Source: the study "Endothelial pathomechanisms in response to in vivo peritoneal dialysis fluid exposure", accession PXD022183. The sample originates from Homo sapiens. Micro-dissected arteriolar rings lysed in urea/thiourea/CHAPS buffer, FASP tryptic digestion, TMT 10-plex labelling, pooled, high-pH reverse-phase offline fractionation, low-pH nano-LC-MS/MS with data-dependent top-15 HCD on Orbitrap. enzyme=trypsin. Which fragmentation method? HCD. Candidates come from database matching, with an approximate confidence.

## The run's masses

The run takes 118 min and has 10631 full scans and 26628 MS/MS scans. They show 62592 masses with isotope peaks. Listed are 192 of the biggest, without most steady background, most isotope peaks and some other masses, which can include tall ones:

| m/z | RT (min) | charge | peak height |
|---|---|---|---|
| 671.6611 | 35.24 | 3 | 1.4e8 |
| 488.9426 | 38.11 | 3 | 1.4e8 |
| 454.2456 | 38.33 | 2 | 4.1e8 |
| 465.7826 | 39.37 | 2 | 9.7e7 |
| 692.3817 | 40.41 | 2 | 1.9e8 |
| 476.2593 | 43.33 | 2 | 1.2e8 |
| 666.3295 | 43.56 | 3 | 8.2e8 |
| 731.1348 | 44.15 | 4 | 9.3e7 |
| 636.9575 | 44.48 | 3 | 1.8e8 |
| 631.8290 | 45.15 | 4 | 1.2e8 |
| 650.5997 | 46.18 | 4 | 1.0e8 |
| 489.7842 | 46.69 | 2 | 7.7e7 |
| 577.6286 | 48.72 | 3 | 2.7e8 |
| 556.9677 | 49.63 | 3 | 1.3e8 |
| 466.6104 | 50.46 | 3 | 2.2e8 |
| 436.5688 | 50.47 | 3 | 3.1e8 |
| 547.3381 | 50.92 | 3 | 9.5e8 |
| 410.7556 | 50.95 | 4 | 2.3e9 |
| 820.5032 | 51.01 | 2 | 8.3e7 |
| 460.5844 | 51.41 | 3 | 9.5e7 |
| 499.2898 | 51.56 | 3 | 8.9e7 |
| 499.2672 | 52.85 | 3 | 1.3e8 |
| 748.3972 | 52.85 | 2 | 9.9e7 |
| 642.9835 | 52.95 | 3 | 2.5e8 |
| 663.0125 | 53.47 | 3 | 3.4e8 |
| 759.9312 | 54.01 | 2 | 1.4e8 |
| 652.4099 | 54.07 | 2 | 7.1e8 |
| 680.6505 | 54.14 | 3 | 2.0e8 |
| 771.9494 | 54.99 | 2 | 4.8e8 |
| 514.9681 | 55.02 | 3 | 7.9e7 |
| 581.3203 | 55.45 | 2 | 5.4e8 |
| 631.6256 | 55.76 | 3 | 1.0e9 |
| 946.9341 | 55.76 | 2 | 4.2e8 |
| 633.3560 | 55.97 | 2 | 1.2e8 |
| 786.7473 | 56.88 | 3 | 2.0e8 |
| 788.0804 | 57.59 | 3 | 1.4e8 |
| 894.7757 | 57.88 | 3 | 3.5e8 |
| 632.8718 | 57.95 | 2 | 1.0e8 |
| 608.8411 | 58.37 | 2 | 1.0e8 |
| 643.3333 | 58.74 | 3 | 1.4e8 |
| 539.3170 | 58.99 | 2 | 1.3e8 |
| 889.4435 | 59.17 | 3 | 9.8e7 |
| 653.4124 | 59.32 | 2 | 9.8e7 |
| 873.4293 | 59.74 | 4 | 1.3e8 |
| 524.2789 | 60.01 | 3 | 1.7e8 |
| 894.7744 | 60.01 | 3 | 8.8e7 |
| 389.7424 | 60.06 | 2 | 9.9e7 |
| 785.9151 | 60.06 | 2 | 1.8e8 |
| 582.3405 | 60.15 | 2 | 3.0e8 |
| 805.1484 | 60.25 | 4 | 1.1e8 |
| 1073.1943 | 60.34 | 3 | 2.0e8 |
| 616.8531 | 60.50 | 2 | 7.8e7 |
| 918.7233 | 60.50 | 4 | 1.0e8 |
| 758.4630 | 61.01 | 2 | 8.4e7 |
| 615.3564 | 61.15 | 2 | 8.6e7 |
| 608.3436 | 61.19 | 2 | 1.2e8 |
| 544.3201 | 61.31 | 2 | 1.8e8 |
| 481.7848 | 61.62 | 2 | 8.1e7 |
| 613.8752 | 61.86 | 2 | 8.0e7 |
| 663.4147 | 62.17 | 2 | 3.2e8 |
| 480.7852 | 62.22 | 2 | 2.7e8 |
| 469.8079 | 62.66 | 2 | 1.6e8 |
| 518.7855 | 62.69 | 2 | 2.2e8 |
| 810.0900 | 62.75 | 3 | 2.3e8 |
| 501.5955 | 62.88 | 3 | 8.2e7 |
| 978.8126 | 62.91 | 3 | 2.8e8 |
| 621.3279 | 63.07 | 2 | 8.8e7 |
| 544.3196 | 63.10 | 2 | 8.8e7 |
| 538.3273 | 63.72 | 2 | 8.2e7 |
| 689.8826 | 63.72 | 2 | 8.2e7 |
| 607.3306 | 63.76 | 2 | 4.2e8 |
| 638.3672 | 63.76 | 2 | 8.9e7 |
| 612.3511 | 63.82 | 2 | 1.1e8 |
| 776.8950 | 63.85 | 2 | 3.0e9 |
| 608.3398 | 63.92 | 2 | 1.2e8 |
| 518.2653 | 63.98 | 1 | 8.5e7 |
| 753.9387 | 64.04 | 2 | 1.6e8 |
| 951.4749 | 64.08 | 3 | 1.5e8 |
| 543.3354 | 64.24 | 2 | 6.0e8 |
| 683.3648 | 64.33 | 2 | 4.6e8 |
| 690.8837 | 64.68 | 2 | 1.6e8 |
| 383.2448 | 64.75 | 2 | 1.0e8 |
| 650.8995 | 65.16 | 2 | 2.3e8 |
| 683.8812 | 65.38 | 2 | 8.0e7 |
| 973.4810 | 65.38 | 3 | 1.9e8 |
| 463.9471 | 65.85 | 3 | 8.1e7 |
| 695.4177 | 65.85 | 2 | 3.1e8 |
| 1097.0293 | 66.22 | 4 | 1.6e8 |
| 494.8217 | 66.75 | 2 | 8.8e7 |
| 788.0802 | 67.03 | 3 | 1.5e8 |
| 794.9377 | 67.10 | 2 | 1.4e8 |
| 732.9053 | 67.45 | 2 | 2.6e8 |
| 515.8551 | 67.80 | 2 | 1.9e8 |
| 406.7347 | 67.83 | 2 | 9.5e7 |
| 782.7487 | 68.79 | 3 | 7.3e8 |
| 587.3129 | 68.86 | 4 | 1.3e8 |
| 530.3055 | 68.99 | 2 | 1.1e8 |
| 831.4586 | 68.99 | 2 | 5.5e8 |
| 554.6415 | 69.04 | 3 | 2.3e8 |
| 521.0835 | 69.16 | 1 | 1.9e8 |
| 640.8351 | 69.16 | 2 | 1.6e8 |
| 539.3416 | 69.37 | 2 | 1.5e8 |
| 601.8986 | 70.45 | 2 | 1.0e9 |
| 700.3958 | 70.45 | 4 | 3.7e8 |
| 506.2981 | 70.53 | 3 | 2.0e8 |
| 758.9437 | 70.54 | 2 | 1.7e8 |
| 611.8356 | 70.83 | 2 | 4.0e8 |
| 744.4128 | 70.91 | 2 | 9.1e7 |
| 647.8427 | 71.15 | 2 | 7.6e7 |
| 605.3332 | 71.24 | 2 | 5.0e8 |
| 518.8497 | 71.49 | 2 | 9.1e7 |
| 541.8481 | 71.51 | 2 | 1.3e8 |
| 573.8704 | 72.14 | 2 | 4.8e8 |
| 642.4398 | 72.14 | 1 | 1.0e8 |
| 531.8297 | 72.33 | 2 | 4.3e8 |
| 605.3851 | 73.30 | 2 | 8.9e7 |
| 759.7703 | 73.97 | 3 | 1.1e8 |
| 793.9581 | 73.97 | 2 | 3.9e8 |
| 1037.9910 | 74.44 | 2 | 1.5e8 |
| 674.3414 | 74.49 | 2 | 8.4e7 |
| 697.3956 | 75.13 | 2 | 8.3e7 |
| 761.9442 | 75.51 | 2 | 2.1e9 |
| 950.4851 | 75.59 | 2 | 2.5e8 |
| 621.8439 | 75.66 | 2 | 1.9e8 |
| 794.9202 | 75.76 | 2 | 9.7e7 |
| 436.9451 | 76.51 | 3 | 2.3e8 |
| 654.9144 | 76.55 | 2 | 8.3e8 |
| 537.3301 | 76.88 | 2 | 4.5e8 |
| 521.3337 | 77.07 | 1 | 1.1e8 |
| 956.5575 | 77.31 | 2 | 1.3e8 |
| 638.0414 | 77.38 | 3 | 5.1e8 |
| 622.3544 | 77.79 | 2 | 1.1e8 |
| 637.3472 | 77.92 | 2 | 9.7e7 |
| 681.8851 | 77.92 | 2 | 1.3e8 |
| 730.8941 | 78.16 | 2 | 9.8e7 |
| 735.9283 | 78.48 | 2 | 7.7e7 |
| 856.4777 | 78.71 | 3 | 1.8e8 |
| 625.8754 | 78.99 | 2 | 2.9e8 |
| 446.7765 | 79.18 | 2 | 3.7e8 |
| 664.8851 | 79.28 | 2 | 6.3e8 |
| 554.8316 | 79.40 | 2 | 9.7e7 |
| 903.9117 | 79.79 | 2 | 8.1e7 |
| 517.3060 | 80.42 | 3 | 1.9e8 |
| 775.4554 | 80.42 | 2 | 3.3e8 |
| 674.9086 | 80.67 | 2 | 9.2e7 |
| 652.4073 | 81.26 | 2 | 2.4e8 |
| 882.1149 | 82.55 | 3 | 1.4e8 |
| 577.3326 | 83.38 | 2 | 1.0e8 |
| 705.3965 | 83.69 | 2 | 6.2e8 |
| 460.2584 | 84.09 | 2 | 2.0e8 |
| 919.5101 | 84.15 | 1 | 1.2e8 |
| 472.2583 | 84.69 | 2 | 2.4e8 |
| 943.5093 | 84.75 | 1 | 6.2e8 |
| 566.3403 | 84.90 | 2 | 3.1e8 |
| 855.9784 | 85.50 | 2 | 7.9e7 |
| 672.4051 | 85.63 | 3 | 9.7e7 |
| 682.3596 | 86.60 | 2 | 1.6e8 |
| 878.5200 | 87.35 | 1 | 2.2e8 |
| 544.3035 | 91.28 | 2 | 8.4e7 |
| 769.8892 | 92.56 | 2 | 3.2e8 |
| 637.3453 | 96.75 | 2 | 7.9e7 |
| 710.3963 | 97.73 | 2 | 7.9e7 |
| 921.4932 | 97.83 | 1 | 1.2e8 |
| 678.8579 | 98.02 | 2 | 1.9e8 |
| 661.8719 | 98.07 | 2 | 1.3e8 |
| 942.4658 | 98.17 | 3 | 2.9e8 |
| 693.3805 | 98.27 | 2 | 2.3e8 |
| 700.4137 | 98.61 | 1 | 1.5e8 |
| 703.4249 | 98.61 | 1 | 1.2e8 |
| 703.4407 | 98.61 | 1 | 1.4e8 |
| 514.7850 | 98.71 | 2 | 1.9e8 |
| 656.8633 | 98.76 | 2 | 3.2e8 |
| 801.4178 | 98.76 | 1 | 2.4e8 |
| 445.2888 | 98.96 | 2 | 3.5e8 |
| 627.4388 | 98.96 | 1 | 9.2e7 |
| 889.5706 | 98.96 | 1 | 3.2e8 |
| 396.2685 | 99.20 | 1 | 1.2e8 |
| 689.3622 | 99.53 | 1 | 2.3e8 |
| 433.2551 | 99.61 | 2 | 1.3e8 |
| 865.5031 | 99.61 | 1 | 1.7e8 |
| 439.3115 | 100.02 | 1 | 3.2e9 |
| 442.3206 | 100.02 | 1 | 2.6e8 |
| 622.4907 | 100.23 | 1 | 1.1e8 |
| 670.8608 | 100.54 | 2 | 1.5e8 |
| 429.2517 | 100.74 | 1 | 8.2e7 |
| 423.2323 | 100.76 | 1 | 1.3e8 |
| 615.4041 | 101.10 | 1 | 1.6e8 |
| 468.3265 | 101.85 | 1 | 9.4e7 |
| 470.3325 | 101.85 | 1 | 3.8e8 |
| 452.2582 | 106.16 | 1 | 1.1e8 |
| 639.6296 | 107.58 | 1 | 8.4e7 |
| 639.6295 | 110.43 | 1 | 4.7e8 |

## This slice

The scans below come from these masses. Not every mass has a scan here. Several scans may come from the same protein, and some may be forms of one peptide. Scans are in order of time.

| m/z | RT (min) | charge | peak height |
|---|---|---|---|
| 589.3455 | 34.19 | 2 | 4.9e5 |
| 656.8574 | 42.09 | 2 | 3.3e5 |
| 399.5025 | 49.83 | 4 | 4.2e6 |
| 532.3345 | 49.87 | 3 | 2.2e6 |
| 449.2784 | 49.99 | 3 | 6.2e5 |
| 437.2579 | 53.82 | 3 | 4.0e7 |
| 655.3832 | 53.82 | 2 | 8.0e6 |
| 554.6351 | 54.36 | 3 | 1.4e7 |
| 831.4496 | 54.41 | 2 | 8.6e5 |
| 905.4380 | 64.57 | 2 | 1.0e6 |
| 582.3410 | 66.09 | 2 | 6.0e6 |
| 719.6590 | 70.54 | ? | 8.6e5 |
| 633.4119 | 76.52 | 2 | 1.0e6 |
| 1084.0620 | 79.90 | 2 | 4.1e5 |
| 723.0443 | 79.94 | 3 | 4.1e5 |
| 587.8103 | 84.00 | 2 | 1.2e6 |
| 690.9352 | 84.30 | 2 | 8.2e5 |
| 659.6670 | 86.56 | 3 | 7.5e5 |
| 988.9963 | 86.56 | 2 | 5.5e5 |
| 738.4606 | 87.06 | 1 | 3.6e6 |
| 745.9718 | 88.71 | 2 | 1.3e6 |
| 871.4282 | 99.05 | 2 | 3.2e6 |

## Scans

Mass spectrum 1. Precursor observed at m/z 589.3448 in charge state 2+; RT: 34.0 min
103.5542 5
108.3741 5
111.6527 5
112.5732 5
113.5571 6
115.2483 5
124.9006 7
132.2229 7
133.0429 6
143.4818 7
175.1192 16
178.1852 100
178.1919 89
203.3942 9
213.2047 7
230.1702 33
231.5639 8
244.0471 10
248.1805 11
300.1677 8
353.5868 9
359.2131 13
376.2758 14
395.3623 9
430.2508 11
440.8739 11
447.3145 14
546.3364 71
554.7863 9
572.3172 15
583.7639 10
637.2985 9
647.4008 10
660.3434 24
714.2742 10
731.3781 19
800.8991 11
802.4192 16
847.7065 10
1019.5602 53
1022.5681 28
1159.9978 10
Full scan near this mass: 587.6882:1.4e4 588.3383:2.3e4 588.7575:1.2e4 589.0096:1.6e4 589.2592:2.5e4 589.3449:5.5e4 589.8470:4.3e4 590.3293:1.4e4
Matched peaks: intact tag = 230.1702; b4 = 660.3434; b5 = 731.3781; b6 = 802.4192; y1 = 376.2758; y2 = 447.3145; b1 = 359.2131; b2 = 430.2508; y4 = 647.4008
Top candidate: [TMT6plex]-EATEAAK[TMT6plex]
Confidence in the match: 0.90
From: Alpha-2-HS-glycoprotein (AHSG, P02765)

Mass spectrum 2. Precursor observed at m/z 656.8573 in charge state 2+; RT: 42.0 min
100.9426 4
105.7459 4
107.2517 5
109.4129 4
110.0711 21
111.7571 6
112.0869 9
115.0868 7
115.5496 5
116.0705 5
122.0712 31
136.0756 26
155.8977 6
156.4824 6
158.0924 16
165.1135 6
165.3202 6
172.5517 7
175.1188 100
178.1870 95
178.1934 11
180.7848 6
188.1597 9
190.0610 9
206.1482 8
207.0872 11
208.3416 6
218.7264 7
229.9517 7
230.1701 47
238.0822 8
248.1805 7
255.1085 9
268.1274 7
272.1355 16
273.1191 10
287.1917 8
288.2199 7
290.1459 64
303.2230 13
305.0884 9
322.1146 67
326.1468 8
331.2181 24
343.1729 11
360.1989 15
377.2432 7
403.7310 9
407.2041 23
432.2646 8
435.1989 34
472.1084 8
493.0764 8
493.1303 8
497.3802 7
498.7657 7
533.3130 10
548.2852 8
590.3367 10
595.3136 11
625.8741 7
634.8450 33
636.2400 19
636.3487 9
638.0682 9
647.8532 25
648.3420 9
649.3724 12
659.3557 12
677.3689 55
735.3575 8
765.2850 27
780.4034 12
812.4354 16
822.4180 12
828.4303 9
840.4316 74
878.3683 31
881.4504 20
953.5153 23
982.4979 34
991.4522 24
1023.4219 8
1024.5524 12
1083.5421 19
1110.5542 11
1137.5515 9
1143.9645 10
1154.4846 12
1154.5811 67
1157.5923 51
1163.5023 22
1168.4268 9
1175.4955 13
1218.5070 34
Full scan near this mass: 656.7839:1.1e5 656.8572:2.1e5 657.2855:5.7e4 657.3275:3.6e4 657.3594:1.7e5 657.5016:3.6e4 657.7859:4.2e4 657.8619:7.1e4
Matched peaks: y1 = 175.1188; b6 = 840.4316; b5 = 677.3689; intact tag = 230.1701; y9 = 982.4979; imm. Y = 136.0756; parent-H2O^2 = 647.8532; b1 = 331.2181; b7 = 953.5153; y8 = 881.4504; y2-NH3 = 272.1355; y1-NH3 = 158.0924; a6 = 812.4354; y3 = 360.1989; a1 = 303.2230; a5 = 649.3724; y7 = 780.4034; b8 = 1024.5524; b6-H2O = 822.4180; b5-H2O = 659.3557; y3-NH3 = 343.1729; b4 = 590.3367; b3 = 533.3130; y5 = 636.3487; parent-NH3^2 = 648.3420; imm. R-NH3 = 112.0869; b2 = 432.2646
Top candidate: [TMT6plex]-TTTGSYIANR
Confidence in the match: 0.99
From: Proteasome subunit beta type-6 (PSMB6, P28072)

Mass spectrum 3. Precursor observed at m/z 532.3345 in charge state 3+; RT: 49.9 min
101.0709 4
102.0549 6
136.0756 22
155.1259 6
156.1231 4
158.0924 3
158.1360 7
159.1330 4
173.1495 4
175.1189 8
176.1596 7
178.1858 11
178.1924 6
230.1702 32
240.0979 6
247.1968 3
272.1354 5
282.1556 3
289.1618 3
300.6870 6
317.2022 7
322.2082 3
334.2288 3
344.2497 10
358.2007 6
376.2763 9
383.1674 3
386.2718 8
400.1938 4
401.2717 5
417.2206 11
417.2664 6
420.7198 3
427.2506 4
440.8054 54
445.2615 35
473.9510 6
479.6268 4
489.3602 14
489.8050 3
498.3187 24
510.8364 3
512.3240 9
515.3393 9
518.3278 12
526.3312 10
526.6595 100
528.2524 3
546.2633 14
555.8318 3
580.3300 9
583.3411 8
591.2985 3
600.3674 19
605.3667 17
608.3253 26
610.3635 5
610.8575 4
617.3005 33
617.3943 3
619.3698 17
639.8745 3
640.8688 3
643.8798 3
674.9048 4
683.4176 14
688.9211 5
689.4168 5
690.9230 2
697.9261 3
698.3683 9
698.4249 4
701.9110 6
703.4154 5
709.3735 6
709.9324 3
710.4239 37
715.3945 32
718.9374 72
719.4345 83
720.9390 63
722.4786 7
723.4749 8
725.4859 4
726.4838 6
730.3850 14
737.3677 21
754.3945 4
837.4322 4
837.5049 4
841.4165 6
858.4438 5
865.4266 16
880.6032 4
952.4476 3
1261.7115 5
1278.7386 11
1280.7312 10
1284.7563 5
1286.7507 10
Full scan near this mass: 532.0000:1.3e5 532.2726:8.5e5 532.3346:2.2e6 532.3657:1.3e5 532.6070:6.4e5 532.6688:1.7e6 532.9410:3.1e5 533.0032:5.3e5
Matched peaks: parent-NH3^3 = 526.6595; y3^2 = 440.8054; b4 = 715.3945; intact tag = 230.1702; y4^2 = 498.3187; b3 = 600.3674; y6^2 = 605.3667; parent-H2O^3 = 526.3312; b4-NH3 = 698.3683; y1 = 376.2763; b1 = 386.2718; b3-NH3 = 583.3411; b3^2 = 300.6870; b4^2 = 358.2007; b6^2 = 610.3635; y3 = 880.6032; y5^2 = 555.8318; y4-NH3^2 = 489.8050
Top candidate: [TMT6plex]-RVDDFK[TMT6plex]K[TMT6plex]
Confidence in the match: 0.95
From: Caveolae-associated protein 1 (CAVIN1, Q6NZI2)

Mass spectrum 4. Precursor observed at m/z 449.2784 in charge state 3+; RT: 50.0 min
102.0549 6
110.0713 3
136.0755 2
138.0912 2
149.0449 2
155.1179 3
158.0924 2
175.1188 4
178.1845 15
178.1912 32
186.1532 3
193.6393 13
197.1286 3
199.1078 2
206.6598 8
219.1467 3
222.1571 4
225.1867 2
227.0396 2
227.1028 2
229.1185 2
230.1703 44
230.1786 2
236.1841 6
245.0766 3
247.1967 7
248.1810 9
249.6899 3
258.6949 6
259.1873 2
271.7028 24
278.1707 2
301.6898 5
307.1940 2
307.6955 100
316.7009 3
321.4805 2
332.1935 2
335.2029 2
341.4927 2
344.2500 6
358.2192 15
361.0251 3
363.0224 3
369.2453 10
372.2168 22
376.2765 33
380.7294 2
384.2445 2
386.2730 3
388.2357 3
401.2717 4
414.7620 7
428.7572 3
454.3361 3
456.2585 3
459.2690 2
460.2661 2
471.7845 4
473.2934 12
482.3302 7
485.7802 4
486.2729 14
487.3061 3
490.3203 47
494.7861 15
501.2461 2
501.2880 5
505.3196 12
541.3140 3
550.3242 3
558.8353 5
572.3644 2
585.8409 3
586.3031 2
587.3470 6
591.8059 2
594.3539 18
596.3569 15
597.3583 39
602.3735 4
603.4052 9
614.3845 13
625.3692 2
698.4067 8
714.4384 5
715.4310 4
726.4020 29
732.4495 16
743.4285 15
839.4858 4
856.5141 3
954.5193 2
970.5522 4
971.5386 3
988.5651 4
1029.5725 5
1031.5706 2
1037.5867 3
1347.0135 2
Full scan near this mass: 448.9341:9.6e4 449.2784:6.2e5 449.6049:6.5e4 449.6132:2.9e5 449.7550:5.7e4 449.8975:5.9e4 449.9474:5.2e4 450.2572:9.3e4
Matched peaks: b3^2 = 307.6955; y2 = 490.3203; intact tag = 230.1703; b3-NH3 = 597.3583; y1 = 376.2765; b4-NH3 = 726.4020; b4^2 = 372.2168; y4 = 732.4495; b4 = 743.4285; b3 = 614.3845; b1^2 = 193.6393; y2-NH3 = 473.2934; y3 = 603.4052; b2-NH3 = 482.3302; imm. E = 102.0549; y4-H2O = 714.4384; b5-NH3 = 839.4858; b6^2 = 485.7802; a4 = 715.4310; b6 = 970.5522; internal DE = 245.0766; b1 = 386.2730; b5 = 856.5141; b5^2 = 428.7572; internal ID = 229.1185
Top candidate: [TMT6plex]-RIDEINK[TMT6plex]
Confidence in the match: 0.65

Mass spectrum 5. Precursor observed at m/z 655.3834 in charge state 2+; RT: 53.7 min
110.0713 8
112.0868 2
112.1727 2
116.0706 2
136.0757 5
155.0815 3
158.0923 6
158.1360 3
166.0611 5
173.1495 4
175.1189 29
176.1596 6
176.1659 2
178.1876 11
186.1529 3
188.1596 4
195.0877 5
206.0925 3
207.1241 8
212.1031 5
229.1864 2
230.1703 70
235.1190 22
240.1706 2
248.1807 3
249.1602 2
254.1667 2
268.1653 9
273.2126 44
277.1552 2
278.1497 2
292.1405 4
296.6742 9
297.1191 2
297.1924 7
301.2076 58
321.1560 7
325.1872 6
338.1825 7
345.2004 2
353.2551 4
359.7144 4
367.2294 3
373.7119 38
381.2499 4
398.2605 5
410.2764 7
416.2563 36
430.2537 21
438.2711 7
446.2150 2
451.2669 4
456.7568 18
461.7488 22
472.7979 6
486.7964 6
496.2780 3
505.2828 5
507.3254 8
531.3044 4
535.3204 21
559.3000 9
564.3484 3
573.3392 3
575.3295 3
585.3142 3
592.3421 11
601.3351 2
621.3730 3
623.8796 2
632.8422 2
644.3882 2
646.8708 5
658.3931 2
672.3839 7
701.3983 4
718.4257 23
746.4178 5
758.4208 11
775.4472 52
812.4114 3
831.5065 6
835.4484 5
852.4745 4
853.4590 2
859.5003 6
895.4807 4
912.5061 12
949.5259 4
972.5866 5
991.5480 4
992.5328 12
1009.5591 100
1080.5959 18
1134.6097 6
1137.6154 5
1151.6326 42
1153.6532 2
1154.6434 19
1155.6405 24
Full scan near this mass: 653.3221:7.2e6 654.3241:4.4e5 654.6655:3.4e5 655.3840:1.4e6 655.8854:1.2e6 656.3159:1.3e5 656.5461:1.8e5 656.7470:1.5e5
Matched peaks: y9 = 1009.5591; intact tag = 230.1703; b1 = 301.2076; y7 = 775.4472; a1 = 273.2126; b6^2 = 373.7119; y1 = 175.1189; y6 = 718.4257; internal PH = 235.1190; b7^2 = 430.2537; b3 = 535.3204; y8^2 = 456.7568; y9-NH3 = 992.5328; y8 = 912.5061; b4 = 592.3421; y7-NH3 = 758.4208; internal PGL = 268.1653; internal PHGPGL = 559.3000; a3 = 507.3254; internal PH-CO = 207.1241; imm. H = 110.0713; y2 = 338.1825; y2-NH3 = 321.1560; b7 = 859.5003; a7 = 831.5065; b8^2 = 486.7964; y1-NH3 = 158.0923; internal GPGL = 325.1872; y9^2 = 505.2828; b2 = 398.2605; imm. Y = 136.0757; internal GPG = 212.1031; parent-NH3^2 = 646.8708; b6 = 746.4178; b8 = 972.5866; internal HG = 195.0877; y6-NH3 = 701.3983; y8-NH3 = 895.4807; y3 = 451.2669; y6^2 = 359.7144; internal PGLI = 381.2499; internal PHG = 292.1405; internal GP = 155.0815; y4 = 564.3484; y5 = 621.3730; b5^2 = 345.2004; internal PHGPG = 446.2150; internal IY = 277.1552; internal IY-CO = 249.1602; imm. R-NH3 = 112.0868
Top candidate: [TMT6plex]-APHGPGLIYR
Confidence in the match: 0.99
From: Alpha-2-HS-glycoprotein (AHSG, P02765)

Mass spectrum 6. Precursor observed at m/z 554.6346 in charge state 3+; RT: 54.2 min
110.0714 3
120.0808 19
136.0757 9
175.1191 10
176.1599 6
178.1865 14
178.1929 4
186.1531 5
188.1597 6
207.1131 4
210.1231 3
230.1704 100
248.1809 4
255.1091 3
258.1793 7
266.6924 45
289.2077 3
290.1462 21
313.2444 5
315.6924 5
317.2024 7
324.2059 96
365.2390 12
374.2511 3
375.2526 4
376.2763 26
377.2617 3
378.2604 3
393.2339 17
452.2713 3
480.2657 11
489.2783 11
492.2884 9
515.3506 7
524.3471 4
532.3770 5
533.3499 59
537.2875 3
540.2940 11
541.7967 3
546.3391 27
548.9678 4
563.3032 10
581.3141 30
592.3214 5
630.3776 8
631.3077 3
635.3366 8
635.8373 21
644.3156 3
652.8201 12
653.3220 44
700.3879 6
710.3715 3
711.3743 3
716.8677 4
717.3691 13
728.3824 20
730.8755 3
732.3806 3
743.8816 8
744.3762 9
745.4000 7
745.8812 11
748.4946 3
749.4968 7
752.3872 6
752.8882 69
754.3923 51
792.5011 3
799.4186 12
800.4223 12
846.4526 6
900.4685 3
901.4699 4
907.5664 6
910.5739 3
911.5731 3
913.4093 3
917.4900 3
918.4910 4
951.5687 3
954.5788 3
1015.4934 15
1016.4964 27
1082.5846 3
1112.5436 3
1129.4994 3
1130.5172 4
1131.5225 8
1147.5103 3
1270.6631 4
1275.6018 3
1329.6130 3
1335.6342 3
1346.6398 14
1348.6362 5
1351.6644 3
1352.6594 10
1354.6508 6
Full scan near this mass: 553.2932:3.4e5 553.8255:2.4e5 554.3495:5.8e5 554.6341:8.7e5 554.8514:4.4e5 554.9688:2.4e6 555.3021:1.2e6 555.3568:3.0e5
Matched peaks: intact tag = 230.1704; y3^2 = 324.2059; y2^2 = 266.6924; b3 = 581.3141; y1 = 376.2763; b4 = 728.3824; imm. F = 120.0808; b1 = 393.2339; b7 = 1015.4934; a1 = 365.2390; b5 = 799.4186; b2 = 480.2657; b3-H2O = 563.3032; imm. Y = 136.0757; y3-NH3 = 630.3776; y9^2 = 635.3366; y2-NH3^2 = 258.1793; y4-NH3 = 745.4000; y2-NH3 = 515.3506; y5-NH3 = 846.4526; a4 = 700.3879; y3-NH3^2 = 315.6924; y2 = 532.3770; b8 = 1130.5172; b6 = 900.4685; b4-H2O = 710.3715; y6-NH3 = 917.4900; a2 = 452.2713
Top candidate: [TMT6plex]-YSTFATDDRK[TMT6plex]
Confidence in the match: 0.99
From: Enoyl-CoA hydratase, mitochondrial (ECHS1, P30084)

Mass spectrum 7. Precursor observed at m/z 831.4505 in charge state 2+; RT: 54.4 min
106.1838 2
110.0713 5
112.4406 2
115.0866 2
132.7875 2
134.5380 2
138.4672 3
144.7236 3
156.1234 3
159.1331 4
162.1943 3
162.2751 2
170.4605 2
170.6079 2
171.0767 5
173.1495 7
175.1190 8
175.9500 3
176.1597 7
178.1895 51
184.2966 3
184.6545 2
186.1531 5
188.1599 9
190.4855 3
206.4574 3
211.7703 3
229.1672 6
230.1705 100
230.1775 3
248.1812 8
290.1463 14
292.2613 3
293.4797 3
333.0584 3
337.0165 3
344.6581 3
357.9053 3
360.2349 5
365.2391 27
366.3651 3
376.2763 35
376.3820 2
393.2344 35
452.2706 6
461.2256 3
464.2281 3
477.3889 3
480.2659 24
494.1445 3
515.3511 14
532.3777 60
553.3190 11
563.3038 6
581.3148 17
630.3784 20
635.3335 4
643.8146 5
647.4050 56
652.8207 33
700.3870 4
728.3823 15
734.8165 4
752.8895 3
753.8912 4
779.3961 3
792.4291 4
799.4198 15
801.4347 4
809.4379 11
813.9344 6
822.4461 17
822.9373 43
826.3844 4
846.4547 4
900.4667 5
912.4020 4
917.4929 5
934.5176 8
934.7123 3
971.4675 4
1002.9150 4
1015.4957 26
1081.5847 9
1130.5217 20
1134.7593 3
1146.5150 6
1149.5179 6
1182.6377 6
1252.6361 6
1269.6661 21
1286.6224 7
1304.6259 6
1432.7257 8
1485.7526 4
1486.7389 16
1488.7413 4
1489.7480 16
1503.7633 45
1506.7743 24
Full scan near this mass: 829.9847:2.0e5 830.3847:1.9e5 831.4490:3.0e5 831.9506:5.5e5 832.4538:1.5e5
The same neutral mass as scan 6, in a different charge state and at about the same time. The peaks in common include that scan's b4, b5, b6, b7, b8, y1, y2 and y9^2.
Matched peaks: intact tag = 230.1705; y2 = 532.3777; y3 = 647.4050; parent-NH3^2 = 822.9373; y1 = 376.2763; b1 = 393.2344; a1 = 365.2391; b7 = 1015.4957; b2 = 480.2659; y9 = 1269.6661; y3-NH3 = 630.3784; b8 = 1130.5217; b3 = 581.3148; parent-H2O^2 = 822.4461; b5 = 799.4198; b4 = 728.3823; y2-NH3 = 515.3511; a3 = 553.3190; y7 = 1081.5847; y6 = 934.5176; b9 = 1286.6224; a2 = 452.2706; b3-H2O = 563.3038; y8 = 1182.6377; y9-NH3 = 1252.6361; b9^2 = 643.8146; y6-NH3 = 917.4929; b6 = 900.4667; a4 = 700.3870; y9^2 = 635.3335; y5-NH3 = 846.4547
Top candidate: [TMT6plex]-YSTFATDDRK[TMT6plex]
Confidence in the match: 0.99
From: Enoyl-CoA hydratase, mitochondrial (ECHS1, P30084)

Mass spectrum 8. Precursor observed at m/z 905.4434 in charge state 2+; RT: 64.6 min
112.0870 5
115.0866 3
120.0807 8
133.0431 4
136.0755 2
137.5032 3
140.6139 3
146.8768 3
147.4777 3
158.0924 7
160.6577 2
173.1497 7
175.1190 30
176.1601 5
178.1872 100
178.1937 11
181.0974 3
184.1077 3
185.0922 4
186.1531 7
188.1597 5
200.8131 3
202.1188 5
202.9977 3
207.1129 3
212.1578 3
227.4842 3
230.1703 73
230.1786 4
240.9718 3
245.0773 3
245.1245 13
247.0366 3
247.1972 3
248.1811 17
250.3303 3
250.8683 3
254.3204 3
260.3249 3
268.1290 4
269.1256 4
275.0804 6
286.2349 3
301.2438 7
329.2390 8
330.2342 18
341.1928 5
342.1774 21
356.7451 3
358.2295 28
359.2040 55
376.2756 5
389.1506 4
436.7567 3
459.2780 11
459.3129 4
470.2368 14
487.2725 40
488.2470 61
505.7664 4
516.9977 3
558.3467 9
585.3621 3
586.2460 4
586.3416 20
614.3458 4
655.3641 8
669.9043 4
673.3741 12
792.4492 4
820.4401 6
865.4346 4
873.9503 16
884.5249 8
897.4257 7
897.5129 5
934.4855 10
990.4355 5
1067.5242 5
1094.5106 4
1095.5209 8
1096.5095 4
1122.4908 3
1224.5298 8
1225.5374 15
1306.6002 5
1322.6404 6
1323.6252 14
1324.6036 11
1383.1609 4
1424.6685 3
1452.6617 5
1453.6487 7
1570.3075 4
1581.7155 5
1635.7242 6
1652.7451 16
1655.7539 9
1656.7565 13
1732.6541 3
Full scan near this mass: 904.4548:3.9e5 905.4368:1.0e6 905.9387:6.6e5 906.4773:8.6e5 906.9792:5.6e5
Matched peaks: intact tag = 230.1703; y4 = 488.2470; y3 = 359.2040; b2 = 487.2725; y1 = 175.1190; b1 = 358.2295; y3-NH3 = 342.1774; b3 = 586.3416; a1 = 330.2342; y4-H2O = 470.2368; y2-NH3 = 245.1245; b4 = 673.3741; a2 = 459.2780; b6 = 934.4855; a3 = 558.3467; imm. F = 120.0807; y10 = 1224.5298; b4-H2O = 655.3641; y1-NH3 = 158.0924; b9 = 1322.6404; b5 = 820.4401; internal NC[Carbamidomethyl] = 275.0804; imm. R-NH3 = 112.0870; y12 = 1452.6617; y8 = 990.4355; y3-H2O = 341.1928; internal PS = 185.0922; imm. C(cam) = 133.0431; b7 = 1094.5106; a5 = 792.4492; y5-NH3 = 586.2460; internal C[Carbamidomethyl]ID = 389.1506; internal DE = 245.0773
Top candidate: [TMT6plex]-QEVSFNC[Carbamidomethyl]IDEPSR
Confidence in the match: 0.90
From: Pappalysin-1 (PAPPA, Q13219)

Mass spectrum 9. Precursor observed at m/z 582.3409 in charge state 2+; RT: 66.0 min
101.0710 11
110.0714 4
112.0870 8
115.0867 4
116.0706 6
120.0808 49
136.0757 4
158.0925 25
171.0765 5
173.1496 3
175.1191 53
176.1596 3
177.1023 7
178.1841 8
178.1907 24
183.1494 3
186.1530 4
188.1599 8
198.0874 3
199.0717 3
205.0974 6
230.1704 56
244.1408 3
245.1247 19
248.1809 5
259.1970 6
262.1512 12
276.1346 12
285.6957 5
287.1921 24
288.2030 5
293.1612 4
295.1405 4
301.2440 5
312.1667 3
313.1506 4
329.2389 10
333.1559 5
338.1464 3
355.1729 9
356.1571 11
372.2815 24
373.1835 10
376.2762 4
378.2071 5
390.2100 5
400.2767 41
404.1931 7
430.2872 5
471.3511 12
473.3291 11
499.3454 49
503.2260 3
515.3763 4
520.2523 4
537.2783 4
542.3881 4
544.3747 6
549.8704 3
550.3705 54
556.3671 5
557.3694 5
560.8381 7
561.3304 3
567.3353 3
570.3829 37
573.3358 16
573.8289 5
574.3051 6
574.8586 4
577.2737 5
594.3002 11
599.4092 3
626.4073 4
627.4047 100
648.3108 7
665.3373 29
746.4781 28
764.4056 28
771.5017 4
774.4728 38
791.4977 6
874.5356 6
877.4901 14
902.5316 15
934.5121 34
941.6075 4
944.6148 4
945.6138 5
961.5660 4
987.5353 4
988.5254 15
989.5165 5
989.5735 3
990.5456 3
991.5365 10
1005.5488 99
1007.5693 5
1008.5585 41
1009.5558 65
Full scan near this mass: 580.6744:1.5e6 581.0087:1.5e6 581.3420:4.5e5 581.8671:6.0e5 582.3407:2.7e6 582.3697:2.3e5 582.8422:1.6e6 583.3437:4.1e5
Matched peaks: b5 = 627.4047; intact tag = 230.1704; y1 = 175.1191; b3 = 499.3454; imm. F = 120.0808; b2 = 400.2767; b6 = 774.4728; b4 = 570.3829; y6 = 665.3373; y7 = 764.4056; a6 = 746.4781; y1-NH3 = 158.0925; b1 = 287.1921; a2 = 372.2815; y2-NH3 = 245.1247; parent-H2O^2 = 573.3358; b7 = 902.5316; y8 = 877.4901; a3 = 471.3511; y2 = 262.1512; internal FQ = 276.1346; y5 = 594.3002; imm. Q = 101.0710; y3-NH3 = 373.1835; imm. R-NH3 = 112.0870; y6-NH3 = 648.3108; internal GF-CO = 177.1023; internal AGFQ = 404.1931; internal GF = 205.0974; a7 = 874.5356; a1 = 259.1970; parent-NH3^2 = 573.8289; y5-NH3 = 577.2737; internal GFQ = 333.1559; y3 = 390.2100; a4 = 542.3881; y4-NH3 = 520.2523; y4 = 537.2783; a5 = 599.4092; y2-H2O = 244.1408
Top candidate: [TMT6plex]-GLVAGFQSR
Confidence in the match: 0.99
From: Dermatopontin (DPT, Q07507)

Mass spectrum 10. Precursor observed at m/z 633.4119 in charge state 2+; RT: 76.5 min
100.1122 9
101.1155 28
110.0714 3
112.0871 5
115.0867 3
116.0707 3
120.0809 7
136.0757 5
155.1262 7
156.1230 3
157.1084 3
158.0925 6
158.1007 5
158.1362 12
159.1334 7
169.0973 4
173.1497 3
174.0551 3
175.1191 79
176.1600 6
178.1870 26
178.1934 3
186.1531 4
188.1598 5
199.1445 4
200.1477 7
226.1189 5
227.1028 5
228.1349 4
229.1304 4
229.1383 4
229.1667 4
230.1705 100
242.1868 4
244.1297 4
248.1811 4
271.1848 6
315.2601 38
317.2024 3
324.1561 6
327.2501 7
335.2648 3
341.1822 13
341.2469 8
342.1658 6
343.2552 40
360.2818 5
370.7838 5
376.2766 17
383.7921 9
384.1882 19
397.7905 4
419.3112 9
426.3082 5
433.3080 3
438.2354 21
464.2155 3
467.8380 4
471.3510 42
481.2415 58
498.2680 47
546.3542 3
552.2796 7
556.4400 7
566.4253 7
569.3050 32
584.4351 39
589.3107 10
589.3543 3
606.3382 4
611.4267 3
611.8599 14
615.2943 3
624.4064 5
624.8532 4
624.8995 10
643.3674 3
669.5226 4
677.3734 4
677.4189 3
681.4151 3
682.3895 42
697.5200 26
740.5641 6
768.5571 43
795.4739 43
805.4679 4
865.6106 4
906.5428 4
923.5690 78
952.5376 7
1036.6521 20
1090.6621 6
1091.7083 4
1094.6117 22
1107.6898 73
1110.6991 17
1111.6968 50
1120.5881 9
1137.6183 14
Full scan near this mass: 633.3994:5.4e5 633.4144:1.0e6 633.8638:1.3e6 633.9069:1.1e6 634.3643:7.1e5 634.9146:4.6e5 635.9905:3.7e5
Matched peaks: intact tag = 230.1705; y1 = 175.1191; y4-NH3 = 481.2415; y4 = 498.2680; b5 = 768.5571; y7 = 795.4739; b2 = 471.3510; y6 = 682.3895; b3 = 584.4351; y5 = 569.3050; b4 = 697.5200; y3-NH3 = 384.1882; parent-NH3^2 = 624.8995; a3 = 556.4400; b3-H2O = 566.4253; y5-NH3 = 552.2796; y1-NH3 = 158.0925; internal PPE = 324.1561; a5 = 740.5641; parent-H2O^2 = 624.4064; imm. R-NH3 = 112.0871; b6 = 865.6106; b8 = 1091.7083; a4 = 669.5226; b6^2 = 433.3080; b8^2 = 546.3542; y1-H2O = 157.1084
Top candidate: IK[TMT6plex]IIAPPER
Confidence in the match: 0.99
From: Actin, cytoplasmic 2 (ACTG1, P63261) (or a close relative)

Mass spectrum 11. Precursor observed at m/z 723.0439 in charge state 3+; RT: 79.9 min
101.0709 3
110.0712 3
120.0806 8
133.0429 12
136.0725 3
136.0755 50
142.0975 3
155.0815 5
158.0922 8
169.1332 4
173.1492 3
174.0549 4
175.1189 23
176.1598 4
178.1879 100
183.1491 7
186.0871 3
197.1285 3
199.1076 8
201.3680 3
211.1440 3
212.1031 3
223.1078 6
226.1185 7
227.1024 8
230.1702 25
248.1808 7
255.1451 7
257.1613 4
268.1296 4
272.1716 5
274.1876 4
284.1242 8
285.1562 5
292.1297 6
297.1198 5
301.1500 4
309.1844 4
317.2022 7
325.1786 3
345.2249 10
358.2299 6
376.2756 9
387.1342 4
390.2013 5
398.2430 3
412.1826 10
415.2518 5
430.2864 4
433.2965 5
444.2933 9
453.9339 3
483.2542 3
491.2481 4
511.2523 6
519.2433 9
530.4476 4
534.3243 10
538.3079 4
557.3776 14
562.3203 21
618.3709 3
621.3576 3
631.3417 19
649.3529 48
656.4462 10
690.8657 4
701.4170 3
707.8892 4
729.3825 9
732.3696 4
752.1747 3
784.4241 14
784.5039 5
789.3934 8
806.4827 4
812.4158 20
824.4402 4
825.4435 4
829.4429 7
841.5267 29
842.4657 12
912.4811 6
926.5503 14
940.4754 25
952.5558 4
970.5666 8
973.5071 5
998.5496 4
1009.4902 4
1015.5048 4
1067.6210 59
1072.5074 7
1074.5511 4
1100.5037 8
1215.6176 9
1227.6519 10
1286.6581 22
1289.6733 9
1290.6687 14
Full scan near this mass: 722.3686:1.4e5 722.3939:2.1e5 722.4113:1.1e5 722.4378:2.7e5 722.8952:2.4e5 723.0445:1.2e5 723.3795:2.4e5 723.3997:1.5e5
Matched peaks: y10 = 1067.6210; imm. Y = 136.0755; b4 = 649.3529; y8 = 841.5267; b6 = 940.4754; intact tag = 230.1702; y1 = 175.1189; b3 = 562.3203; b5 = 812.4158; b4-H2O = 631.3417; a5 = 784.4241; y5 = 557.3776; imm. C(cam) = 133.0429; internal PQ[Deamidated]GQ = 412.1826; y11 = 1227.6519; y3 = 345.2249; y6 = 656.4462; y4 = 444.2933; internal PQ[Deamidated] = 227.1024; b7 = 1100.5037; imm. F = 120.0806; y1-NH3 = 158.0922; internal PQ[Deamidated]-CO = 199.1076; internal PQ[Deamidated]G = 284.1242; y9 = 970.5666; a7 = 1072.5074; internal YQ = 292.1297; b1 = 358.2299; a6 = 912.4811; internal PQ[Deamidated]GQV = 511.2523; internal GQV = 285.1562; y7 = 784.5039; b2 = 415.2518; internal C[Carbamidomethyl]PQ[Deamidated] = 387.1342; y2 = 274.1876; y2-NH3 = 257.1613; internal GQ = 186.0871; a4 = 621.3576; internal GQVI = 398.2430; imm. Q = 101.0709
Top candidate: [TMT6plex]-QGFSYQC[Carbamidomethyl]PQ[Deamidated]GQVIVAVR
Confidence in the match: 0.99
From: Dermatopontin (DPT, Q07507)

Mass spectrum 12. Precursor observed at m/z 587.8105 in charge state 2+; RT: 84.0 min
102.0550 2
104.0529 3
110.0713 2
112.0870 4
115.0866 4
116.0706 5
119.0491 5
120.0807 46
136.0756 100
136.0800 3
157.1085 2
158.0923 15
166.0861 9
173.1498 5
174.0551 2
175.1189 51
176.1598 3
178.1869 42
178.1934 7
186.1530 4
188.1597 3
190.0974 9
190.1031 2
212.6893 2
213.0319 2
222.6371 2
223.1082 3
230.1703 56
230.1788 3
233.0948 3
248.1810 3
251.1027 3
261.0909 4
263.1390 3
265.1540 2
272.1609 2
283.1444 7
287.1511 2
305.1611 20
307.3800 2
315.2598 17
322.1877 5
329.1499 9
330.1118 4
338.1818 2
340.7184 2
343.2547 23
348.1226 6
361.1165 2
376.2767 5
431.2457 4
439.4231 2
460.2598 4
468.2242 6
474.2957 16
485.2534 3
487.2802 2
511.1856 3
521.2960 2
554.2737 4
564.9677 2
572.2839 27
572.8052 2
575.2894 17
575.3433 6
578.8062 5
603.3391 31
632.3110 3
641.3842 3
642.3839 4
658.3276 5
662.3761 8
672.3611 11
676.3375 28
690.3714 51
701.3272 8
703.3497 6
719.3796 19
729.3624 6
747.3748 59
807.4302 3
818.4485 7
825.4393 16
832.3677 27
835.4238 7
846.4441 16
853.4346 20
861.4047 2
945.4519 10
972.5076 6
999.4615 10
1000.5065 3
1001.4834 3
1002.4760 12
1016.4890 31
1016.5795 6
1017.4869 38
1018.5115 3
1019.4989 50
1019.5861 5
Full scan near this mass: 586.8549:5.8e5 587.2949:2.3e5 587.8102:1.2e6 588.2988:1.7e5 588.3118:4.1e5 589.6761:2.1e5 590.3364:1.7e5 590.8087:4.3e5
Matched peaks: imm. Y = 136.0756; intact tag = 230.1703; y1 = 175.1189; b4 = 690.3714; imm. F = 120.0807; b3 = 603.3391; y6 = 832.3677; y4 = 572.2839; b1 = 343.2547; b5 = 853.4346; y2-NH3 = 305.1611; a1 = 315.2598; b2 = 474.2957; a5 = 825.4393; y1-NH3 = 158.0923; b4-H2O = 672.3611; y5 = 701.3272; a4 = 662.3761; b5-H2O = 835.4238; y3-NH3 = 468.2242; a3 = 575.3433; a6 = 972.5076; internal MES = 348.1226; y2 = 322.1877; parent-H2O^2 = 578.8062; imm. R-NH3 = 112.0870; internal ME = 261.0909; y4-H2O = 554.2737; internal MES-H2O = 330.1118; b6 = 1000.5065; y3 = 485.2534; internal SY = 251.1027; imm. M = 104.0529; internal MESY = 511.1856; internal SY-CO = 223.1082; internal ME-CO = 233.0948; imm. E = 102.0550; y1-H2O = 157.1085
Top candidate: [TMT6plex]-IMESYFR
Confidence in the match: 0.99
From: Prolyl 3-hydroxylase 1 (P3H1, Q32P28)

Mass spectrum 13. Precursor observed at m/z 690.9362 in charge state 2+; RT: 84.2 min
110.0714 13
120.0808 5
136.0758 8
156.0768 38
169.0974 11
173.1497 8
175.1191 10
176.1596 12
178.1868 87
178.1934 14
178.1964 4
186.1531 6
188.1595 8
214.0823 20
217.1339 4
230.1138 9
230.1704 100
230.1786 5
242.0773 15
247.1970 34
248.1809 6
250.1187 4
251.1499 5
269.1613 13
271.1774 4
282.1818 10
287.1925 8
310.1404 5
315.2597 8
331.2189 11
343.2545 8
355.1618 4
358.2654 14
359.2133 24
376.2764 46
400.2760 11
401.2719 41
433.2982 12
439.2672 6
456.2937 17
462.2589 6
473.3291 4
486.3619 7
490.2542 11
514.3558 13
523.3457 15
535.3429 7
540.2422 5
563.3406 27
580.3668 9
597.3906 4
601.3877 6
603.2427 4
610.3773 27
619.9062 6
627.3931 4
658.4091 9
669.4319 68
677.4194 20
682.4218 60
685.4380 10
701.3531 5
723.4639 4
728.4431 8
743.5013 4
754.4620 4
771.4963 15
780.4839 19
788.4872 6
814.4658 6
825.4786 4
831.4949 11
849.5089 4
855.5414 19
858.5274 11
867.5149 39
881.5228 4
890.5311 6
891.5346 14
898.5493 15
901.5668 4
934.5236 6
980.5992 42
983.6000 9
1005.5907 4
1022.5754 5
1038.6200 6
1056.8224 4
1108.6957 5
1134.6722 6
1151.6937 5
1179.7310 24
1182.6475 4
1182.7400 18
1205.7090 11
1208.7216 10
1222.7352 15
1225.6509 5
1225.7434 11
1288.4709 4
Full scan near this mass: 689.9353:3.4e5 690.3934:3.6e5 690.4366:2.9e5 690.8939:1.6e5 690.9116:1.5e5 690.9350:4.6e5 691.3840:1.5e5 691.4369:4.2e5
Matched peaks: intact tag = 230.1704; parent-NH3^2 = 682.4218; y1 = 376.2764; y3 = 610.3773; b5 = 771.4963; y2 = 523.3457; y1-H2O = 358.2654; b6 = 858.5274; b4 = 658.4091; b1 = 343.2545; a1 = 315.2597; y7 = 1038.6200; imm. F = 120.0808; b7 = 1005.5907; a5 = 743.5013; y4 = 723.4639
Top candidate: [TMT6plex]-LPAFLSFK[TMT6plex]
Confidence in the match: 0.95
From: Anoctamin-8 (ANO8, Q9HCE9)

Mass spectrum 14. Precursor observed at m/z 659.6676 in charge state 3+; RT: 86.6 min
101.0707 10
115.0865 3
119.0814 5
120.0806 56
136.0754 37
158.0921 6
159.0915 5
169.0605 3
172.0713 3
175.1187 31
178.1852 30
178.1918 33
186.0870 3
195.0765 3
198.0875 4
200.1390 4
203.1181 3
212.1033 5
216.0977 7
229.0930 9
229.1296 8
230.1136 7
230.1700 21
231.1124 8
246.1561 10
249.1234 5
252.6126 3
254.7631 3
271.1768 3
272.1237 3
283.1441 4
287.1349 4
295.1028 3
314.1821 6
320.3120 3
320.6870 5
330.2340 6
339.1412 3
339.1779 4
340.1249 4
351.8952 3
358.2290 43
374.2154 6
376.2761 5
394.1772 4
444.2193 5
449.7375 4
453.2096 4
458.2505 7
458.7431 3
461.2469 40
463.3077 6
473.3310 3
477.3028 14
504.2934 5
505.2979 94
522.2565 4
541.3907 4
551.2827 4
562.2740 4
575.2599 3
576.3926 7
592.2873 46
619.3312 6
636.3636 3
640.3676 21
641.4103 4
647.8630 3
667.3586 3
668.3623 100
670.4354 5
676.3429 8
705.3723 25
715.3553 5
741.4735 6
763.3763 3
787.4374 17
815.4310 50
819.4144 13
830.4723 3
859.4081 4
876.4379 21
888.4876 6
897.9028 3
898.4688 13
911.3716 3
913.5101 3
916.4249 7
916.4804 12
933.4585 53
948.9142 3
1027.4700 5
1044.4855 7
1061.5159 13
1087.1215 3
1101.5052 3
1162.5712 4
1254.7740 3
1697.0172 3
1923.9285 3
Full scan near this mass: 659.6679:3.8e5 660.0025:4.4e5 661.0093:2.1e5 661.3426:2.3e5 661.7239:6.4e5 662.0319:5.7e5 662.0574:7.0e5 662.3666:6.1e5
Matched peaks: b3 = 668.3623; b2 = 505.2979; imm. F = 120.0806; y9 = 933.4585; b4 = 815.4310; y5 = 592.2873; b1 = 358.2290; y4 = 461.2469; imm. Y = 136.0754; y1 = 175.1187; y6 = 705.3723; a3 = 640.3676; y8 = 876.4379; intact tag = 230.1700; a4 = 787.4374; a2 = 477.3028; b5-H2O = 898.4688; y7 = 819.4144; y10 = 1061.5159; b5 = 916.4804; y2 = 246.1561; imm. Q = 101.0707; internal GGN = 229.0930; internal FT-H2O = 231.1124; y2-NH3 = 229.1296; y10-NH3 = 1044.4855; internal TQ = 230.1136; internal SQ = 216.0977; y9-NH3 = 916.4249; y1-NH3 = 158.0921; a5 = 888.4876; y3 = 374.2154; a1 = 330.2340; internal FT = 249.1234; internal TQ-H2O = 212.1033; y4-NH3 = 444.2193; y11 = 1162.5712; internal SQ-H2O = 198.0875; y8-NH3 = 859.4081; y10-H2O^2 = 522.2565; internal TQG = 287.1349; y5-NH3 = 575.2599; internal GN = 172.0713; internal QG = 186.0870
Top candidate: [TMT6plex]-QFYFTQGGNLMSQAR
Confidence in the match: 0.99
From: DCC-interacting protein 13-alpha (APPL1, Q9UKG1)

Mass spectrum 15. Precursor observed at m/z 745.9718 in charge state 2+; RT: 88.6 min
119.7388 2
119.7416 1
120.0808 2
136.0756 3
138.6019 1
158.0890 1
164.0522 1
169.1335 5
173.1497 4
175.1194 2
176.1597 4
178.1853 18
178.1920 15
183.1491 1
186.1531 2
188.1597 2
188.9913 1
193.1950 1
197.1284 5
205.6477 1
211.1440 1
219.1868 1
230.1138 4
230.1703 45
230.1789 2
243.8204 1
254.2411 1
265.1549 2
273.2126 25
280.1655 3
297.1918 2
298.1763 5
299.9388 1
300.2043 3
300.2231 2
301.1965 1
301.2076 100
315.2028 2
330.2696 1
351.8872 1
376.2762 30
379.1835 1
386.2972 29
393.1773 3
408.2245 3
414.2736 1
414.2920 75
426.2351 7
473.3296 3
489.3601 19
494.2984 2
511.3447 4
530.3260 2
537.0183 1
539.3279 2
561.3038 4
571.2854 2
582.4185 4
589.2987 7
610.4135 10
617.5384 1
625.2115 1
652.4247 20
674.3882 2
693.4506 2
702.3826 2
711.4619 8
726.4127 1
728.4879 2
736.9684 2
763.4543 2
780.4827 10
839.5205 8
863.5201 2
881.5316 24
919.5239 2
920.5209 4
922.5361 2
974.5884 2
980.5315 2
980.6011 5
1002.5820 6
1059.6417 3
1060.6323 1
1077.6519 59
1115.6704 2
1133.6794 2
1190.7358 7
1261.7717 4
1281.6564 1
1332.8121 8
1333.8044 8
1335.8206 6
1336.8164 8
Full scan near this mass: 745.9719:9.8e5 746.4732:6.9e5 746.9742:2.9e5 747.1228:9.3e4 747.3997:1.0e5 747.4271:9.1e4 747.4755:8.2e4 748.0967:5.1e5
Matched peaks: b1 = 301.2076; b2 = 414.2920; y7 = 1077.6519; intact tag = 230.1703; y1 = 376.2762; a2 = 386.2972; a1 = 273.2126; y5 = 881.5316; y3 = 652.4247; y2 = 489.3601; y4 = 780.4827; b4 = 610.4135; b6 = 839.5205; b5 = 711.4619; internal PVTQY = 589.2987; y8 = 1190.7358; internal PVTQ = 426.2351; b7 = 1002.5820; internal PV-CO = 169.1335; y6 = 980.6011; internal PV = 197.1284; internal PVT = 298.1763; internal TQ = 230.1138; a4 = 582.4185; b3 = 511.3447; y7-H2O = 1059.6417; imm. Y = 136.0756; internal PVT-H2O = 280.1655; internal TQY = 393.1773; b8 = 1115.6704; y7^2 = 539.3279; b5-H2O = 693.4506; parent-H2O^2 = 736.9684; a7 = 974.5884; internal PVTQYL = 702.3826; y5-H2O = 863.5201; y7-H2O^2 = 530.3260; y4-NH3 = 763.4543; internal IP = 211.1440; internal IP-CO = 183.1491; y7-NH3 = 1060.6323
Top candidate: [TMT6plex]-AIPVTQYLK[TMT6plex]
Confidence in the match: 0.99
From: Afamin (AFM, P43652)

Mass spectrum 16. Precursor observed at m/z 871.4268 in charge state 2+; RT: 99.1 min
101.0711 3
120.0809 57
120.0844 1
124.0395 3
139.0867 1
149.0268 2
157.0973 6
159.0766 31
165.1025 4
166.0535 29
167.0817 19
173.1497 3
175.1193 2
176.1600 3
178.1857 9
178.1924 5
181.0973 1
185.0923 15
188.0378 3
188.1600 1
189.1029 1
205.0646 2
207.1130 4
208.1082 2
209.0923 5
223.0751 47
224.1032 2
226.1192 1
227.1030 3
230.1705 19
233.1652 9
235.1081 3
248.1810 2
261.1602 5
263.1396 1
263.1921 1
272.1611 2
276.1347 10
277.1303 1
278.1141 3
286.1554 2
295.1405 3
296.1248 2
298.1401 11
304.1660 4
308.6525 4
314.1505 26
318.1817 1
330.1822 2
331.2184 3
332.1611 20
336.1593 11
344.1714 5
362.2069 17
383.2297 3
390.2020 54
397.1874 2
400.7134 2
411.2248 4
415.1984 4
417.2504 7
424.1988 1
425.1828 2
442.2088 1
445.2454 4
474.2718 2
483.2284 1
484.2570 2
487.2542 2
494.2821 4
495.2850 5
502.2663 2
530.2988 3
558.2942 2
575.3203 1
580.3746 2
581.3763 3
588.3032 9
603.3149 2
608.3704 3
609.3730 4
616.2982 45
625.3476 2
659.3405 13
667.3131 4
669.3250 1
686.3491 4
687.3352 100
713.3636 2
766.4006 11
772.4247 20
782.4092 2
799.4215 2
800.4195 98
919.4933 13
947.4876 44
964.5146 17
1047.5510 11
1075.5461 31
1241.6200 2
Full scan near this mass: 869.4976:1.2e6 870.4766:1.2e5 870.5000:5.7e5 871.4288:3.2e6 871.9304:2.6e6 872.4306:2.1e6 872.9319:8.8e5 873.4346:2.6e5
Matched peaks: b4 = 687.3352; b5 = 800.4195; imm. F = 120.0809; b1 = 390.2020; y2 = 223.0751; b3 = 616.2982; b6 = 947.4876; b7 = 1075.5461; y2-CH4SO = 159.0766; y1 = 166.0535; internal PSF-H2O = 314.1505; internal PSF = 332.1611; a5 = 772.4247; internal PS-H2O = 167.0817; intact tag = 230.1705; a1 = 362.2069; internal PS = 185.0923; a4 = 659.3405; a6 = 919.4933; y3 = 336.1593; a7 = 1047.5510; internal PEA = 298.1401; internal FQ = 276.1347; a3 = 588.3032; internal LF-CO = 233.1652; internal PS-CO = 157.0973; internal PE-H2O = 209.0923; internal LF = 261.1602; internal PEAL = 411.2248; y6 = 667.3131; internal PSFL = 445.2454; internal SF-CO = 207.1130; internal PEALFQ = 686.3491; imm. Q = 101.0711; internal SF = 235.1081; internal PE = 227.1030; b2 = 487.2542; y6-CH4SO = 603.3149; y3-CH4SO = 272.1611; internal PEALF = 558.2942; b9-H2O = 1241.6200; y2-H2O = 205.0646; b5-H2O = 782.4092; internal PSFLG = 502.2663; internal FLG = 318.1817; y4 = 483.2284; internal QP = 226.1192; b4-H2O = 669.3250
Top candidate: [TMT6plex]-C[Carbamidomethyl]PEALFQPSFLGM[Oxidation]
Confidence in the match: 0.99
From: Actin, cytoplasmic 2 (ACTG1, P63261) (or a close relative)

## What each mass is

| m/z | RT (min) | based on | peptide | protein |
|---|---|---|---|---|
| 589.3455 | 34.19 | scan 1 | [TMT6plex]-EATEAAK[TMT6plex] | AHSG |
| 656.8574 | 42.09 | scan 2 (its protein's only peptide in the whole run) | [TMT6plex]-TTTGSYIANR | PSMB6 (rests on one peptide) |
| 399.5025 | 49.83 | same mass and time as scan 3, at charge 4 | [TMT6plex]-RVDDFK[TMT6plex]K[TMT6plex] | CAVIN1 |
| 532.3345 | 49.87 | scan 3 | [TMT6plex]-RVDDFK[TMT6plex]K[TMT6plex] | CAVIN1 |
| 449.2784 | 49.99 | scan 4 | [TMT6plex]-RIDEINK[TMT6plex] (uncertain) | - |
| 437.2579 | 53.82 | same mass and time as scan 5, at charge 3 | [TMT6plex]-APHGPGLIYR | AHSG |
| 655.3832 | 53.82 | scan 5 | [TMT6plex]-APHGPGLIYR | AHSG |
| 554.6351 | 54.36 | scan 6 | [TMT6plex]-YSTFATDDRK[TMT6plex] | ECHS1 |
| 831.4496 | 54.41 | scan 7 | [TMT6plex]-YSTFATDDRK[TMT6plex] | ECHS1 |
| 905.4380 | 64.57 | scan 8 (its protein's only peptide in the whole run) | [TMT6plex]-QEVSFNC[Carbamidomethyl]IDEPSR | PAPPA (rests on one peptide) |
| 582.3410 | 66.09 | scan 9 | [TMT6plex]-GLVAGFQSR | DPT |
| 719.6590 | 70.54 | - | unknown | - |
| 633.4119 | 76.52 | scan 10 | IK[TMT6plex]IIAPPER | ACTG1 (or a close relative) |
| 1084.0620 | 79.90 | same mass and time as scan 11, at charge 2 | [TMT6plex]-QGFSYQC[Carbamidomethyl]PQ[Deamidated]GQVIVAVR | DPT |
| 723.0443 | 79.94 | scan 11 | [TMT6plex]-QGFSYQC[Carbamidomethyl]PQ[Deamidated]GQVIVAVR | DPT |
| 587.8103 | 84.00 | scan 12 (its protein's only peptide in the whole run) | [TMT6plex]-IMESYFR | P3H1 (rests on one peptide) |
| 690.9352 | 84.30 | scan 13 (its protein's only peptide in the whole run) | [TMT6plex]-LPAFLSFK[TMT6plex] | ANO8 (rests on one peptide) |
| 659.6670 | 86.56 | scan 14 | [TMT6plex]-QFYFTQGGNLMSQAR | APPL1 |
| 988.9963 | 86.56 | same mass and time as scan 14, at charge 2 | [TMT6plex]-QFYFTQGGNLMSQAR | APPL1 |
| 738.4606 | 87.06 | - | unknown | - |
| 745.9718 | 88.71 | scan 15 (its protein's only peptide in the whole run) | [TMT6plex]-AIPVTQYLK[TMT6plex] | AFM (rests on one peptide) |
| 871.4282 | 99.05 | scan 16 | [TMT6plex]-C[Carbamidomethyl]PEALFQPSFLGM[Oxidation] | ACTG1 (or a close relative) |

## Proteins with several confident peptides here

- Scans 1 and 5: 2 peptides of Alpha-2-HS-glycoprotein (AHSG, P02765). These scans cover residues 19-28 and 212-218 of its 367 residues.
- Scans 9 and 11: 2 peptides of Dermatopontin (DPT, Q07507). These scans cover residues 44-60 and 110-118 of its 201 residues.
- Scans 10 and 16: 2 peptides of Actin, cytoplasmic 2 (ACTG1, P63261). These scans cover residues 257-269 and 327-335 of its 375 residues. Each could also come from a close relative.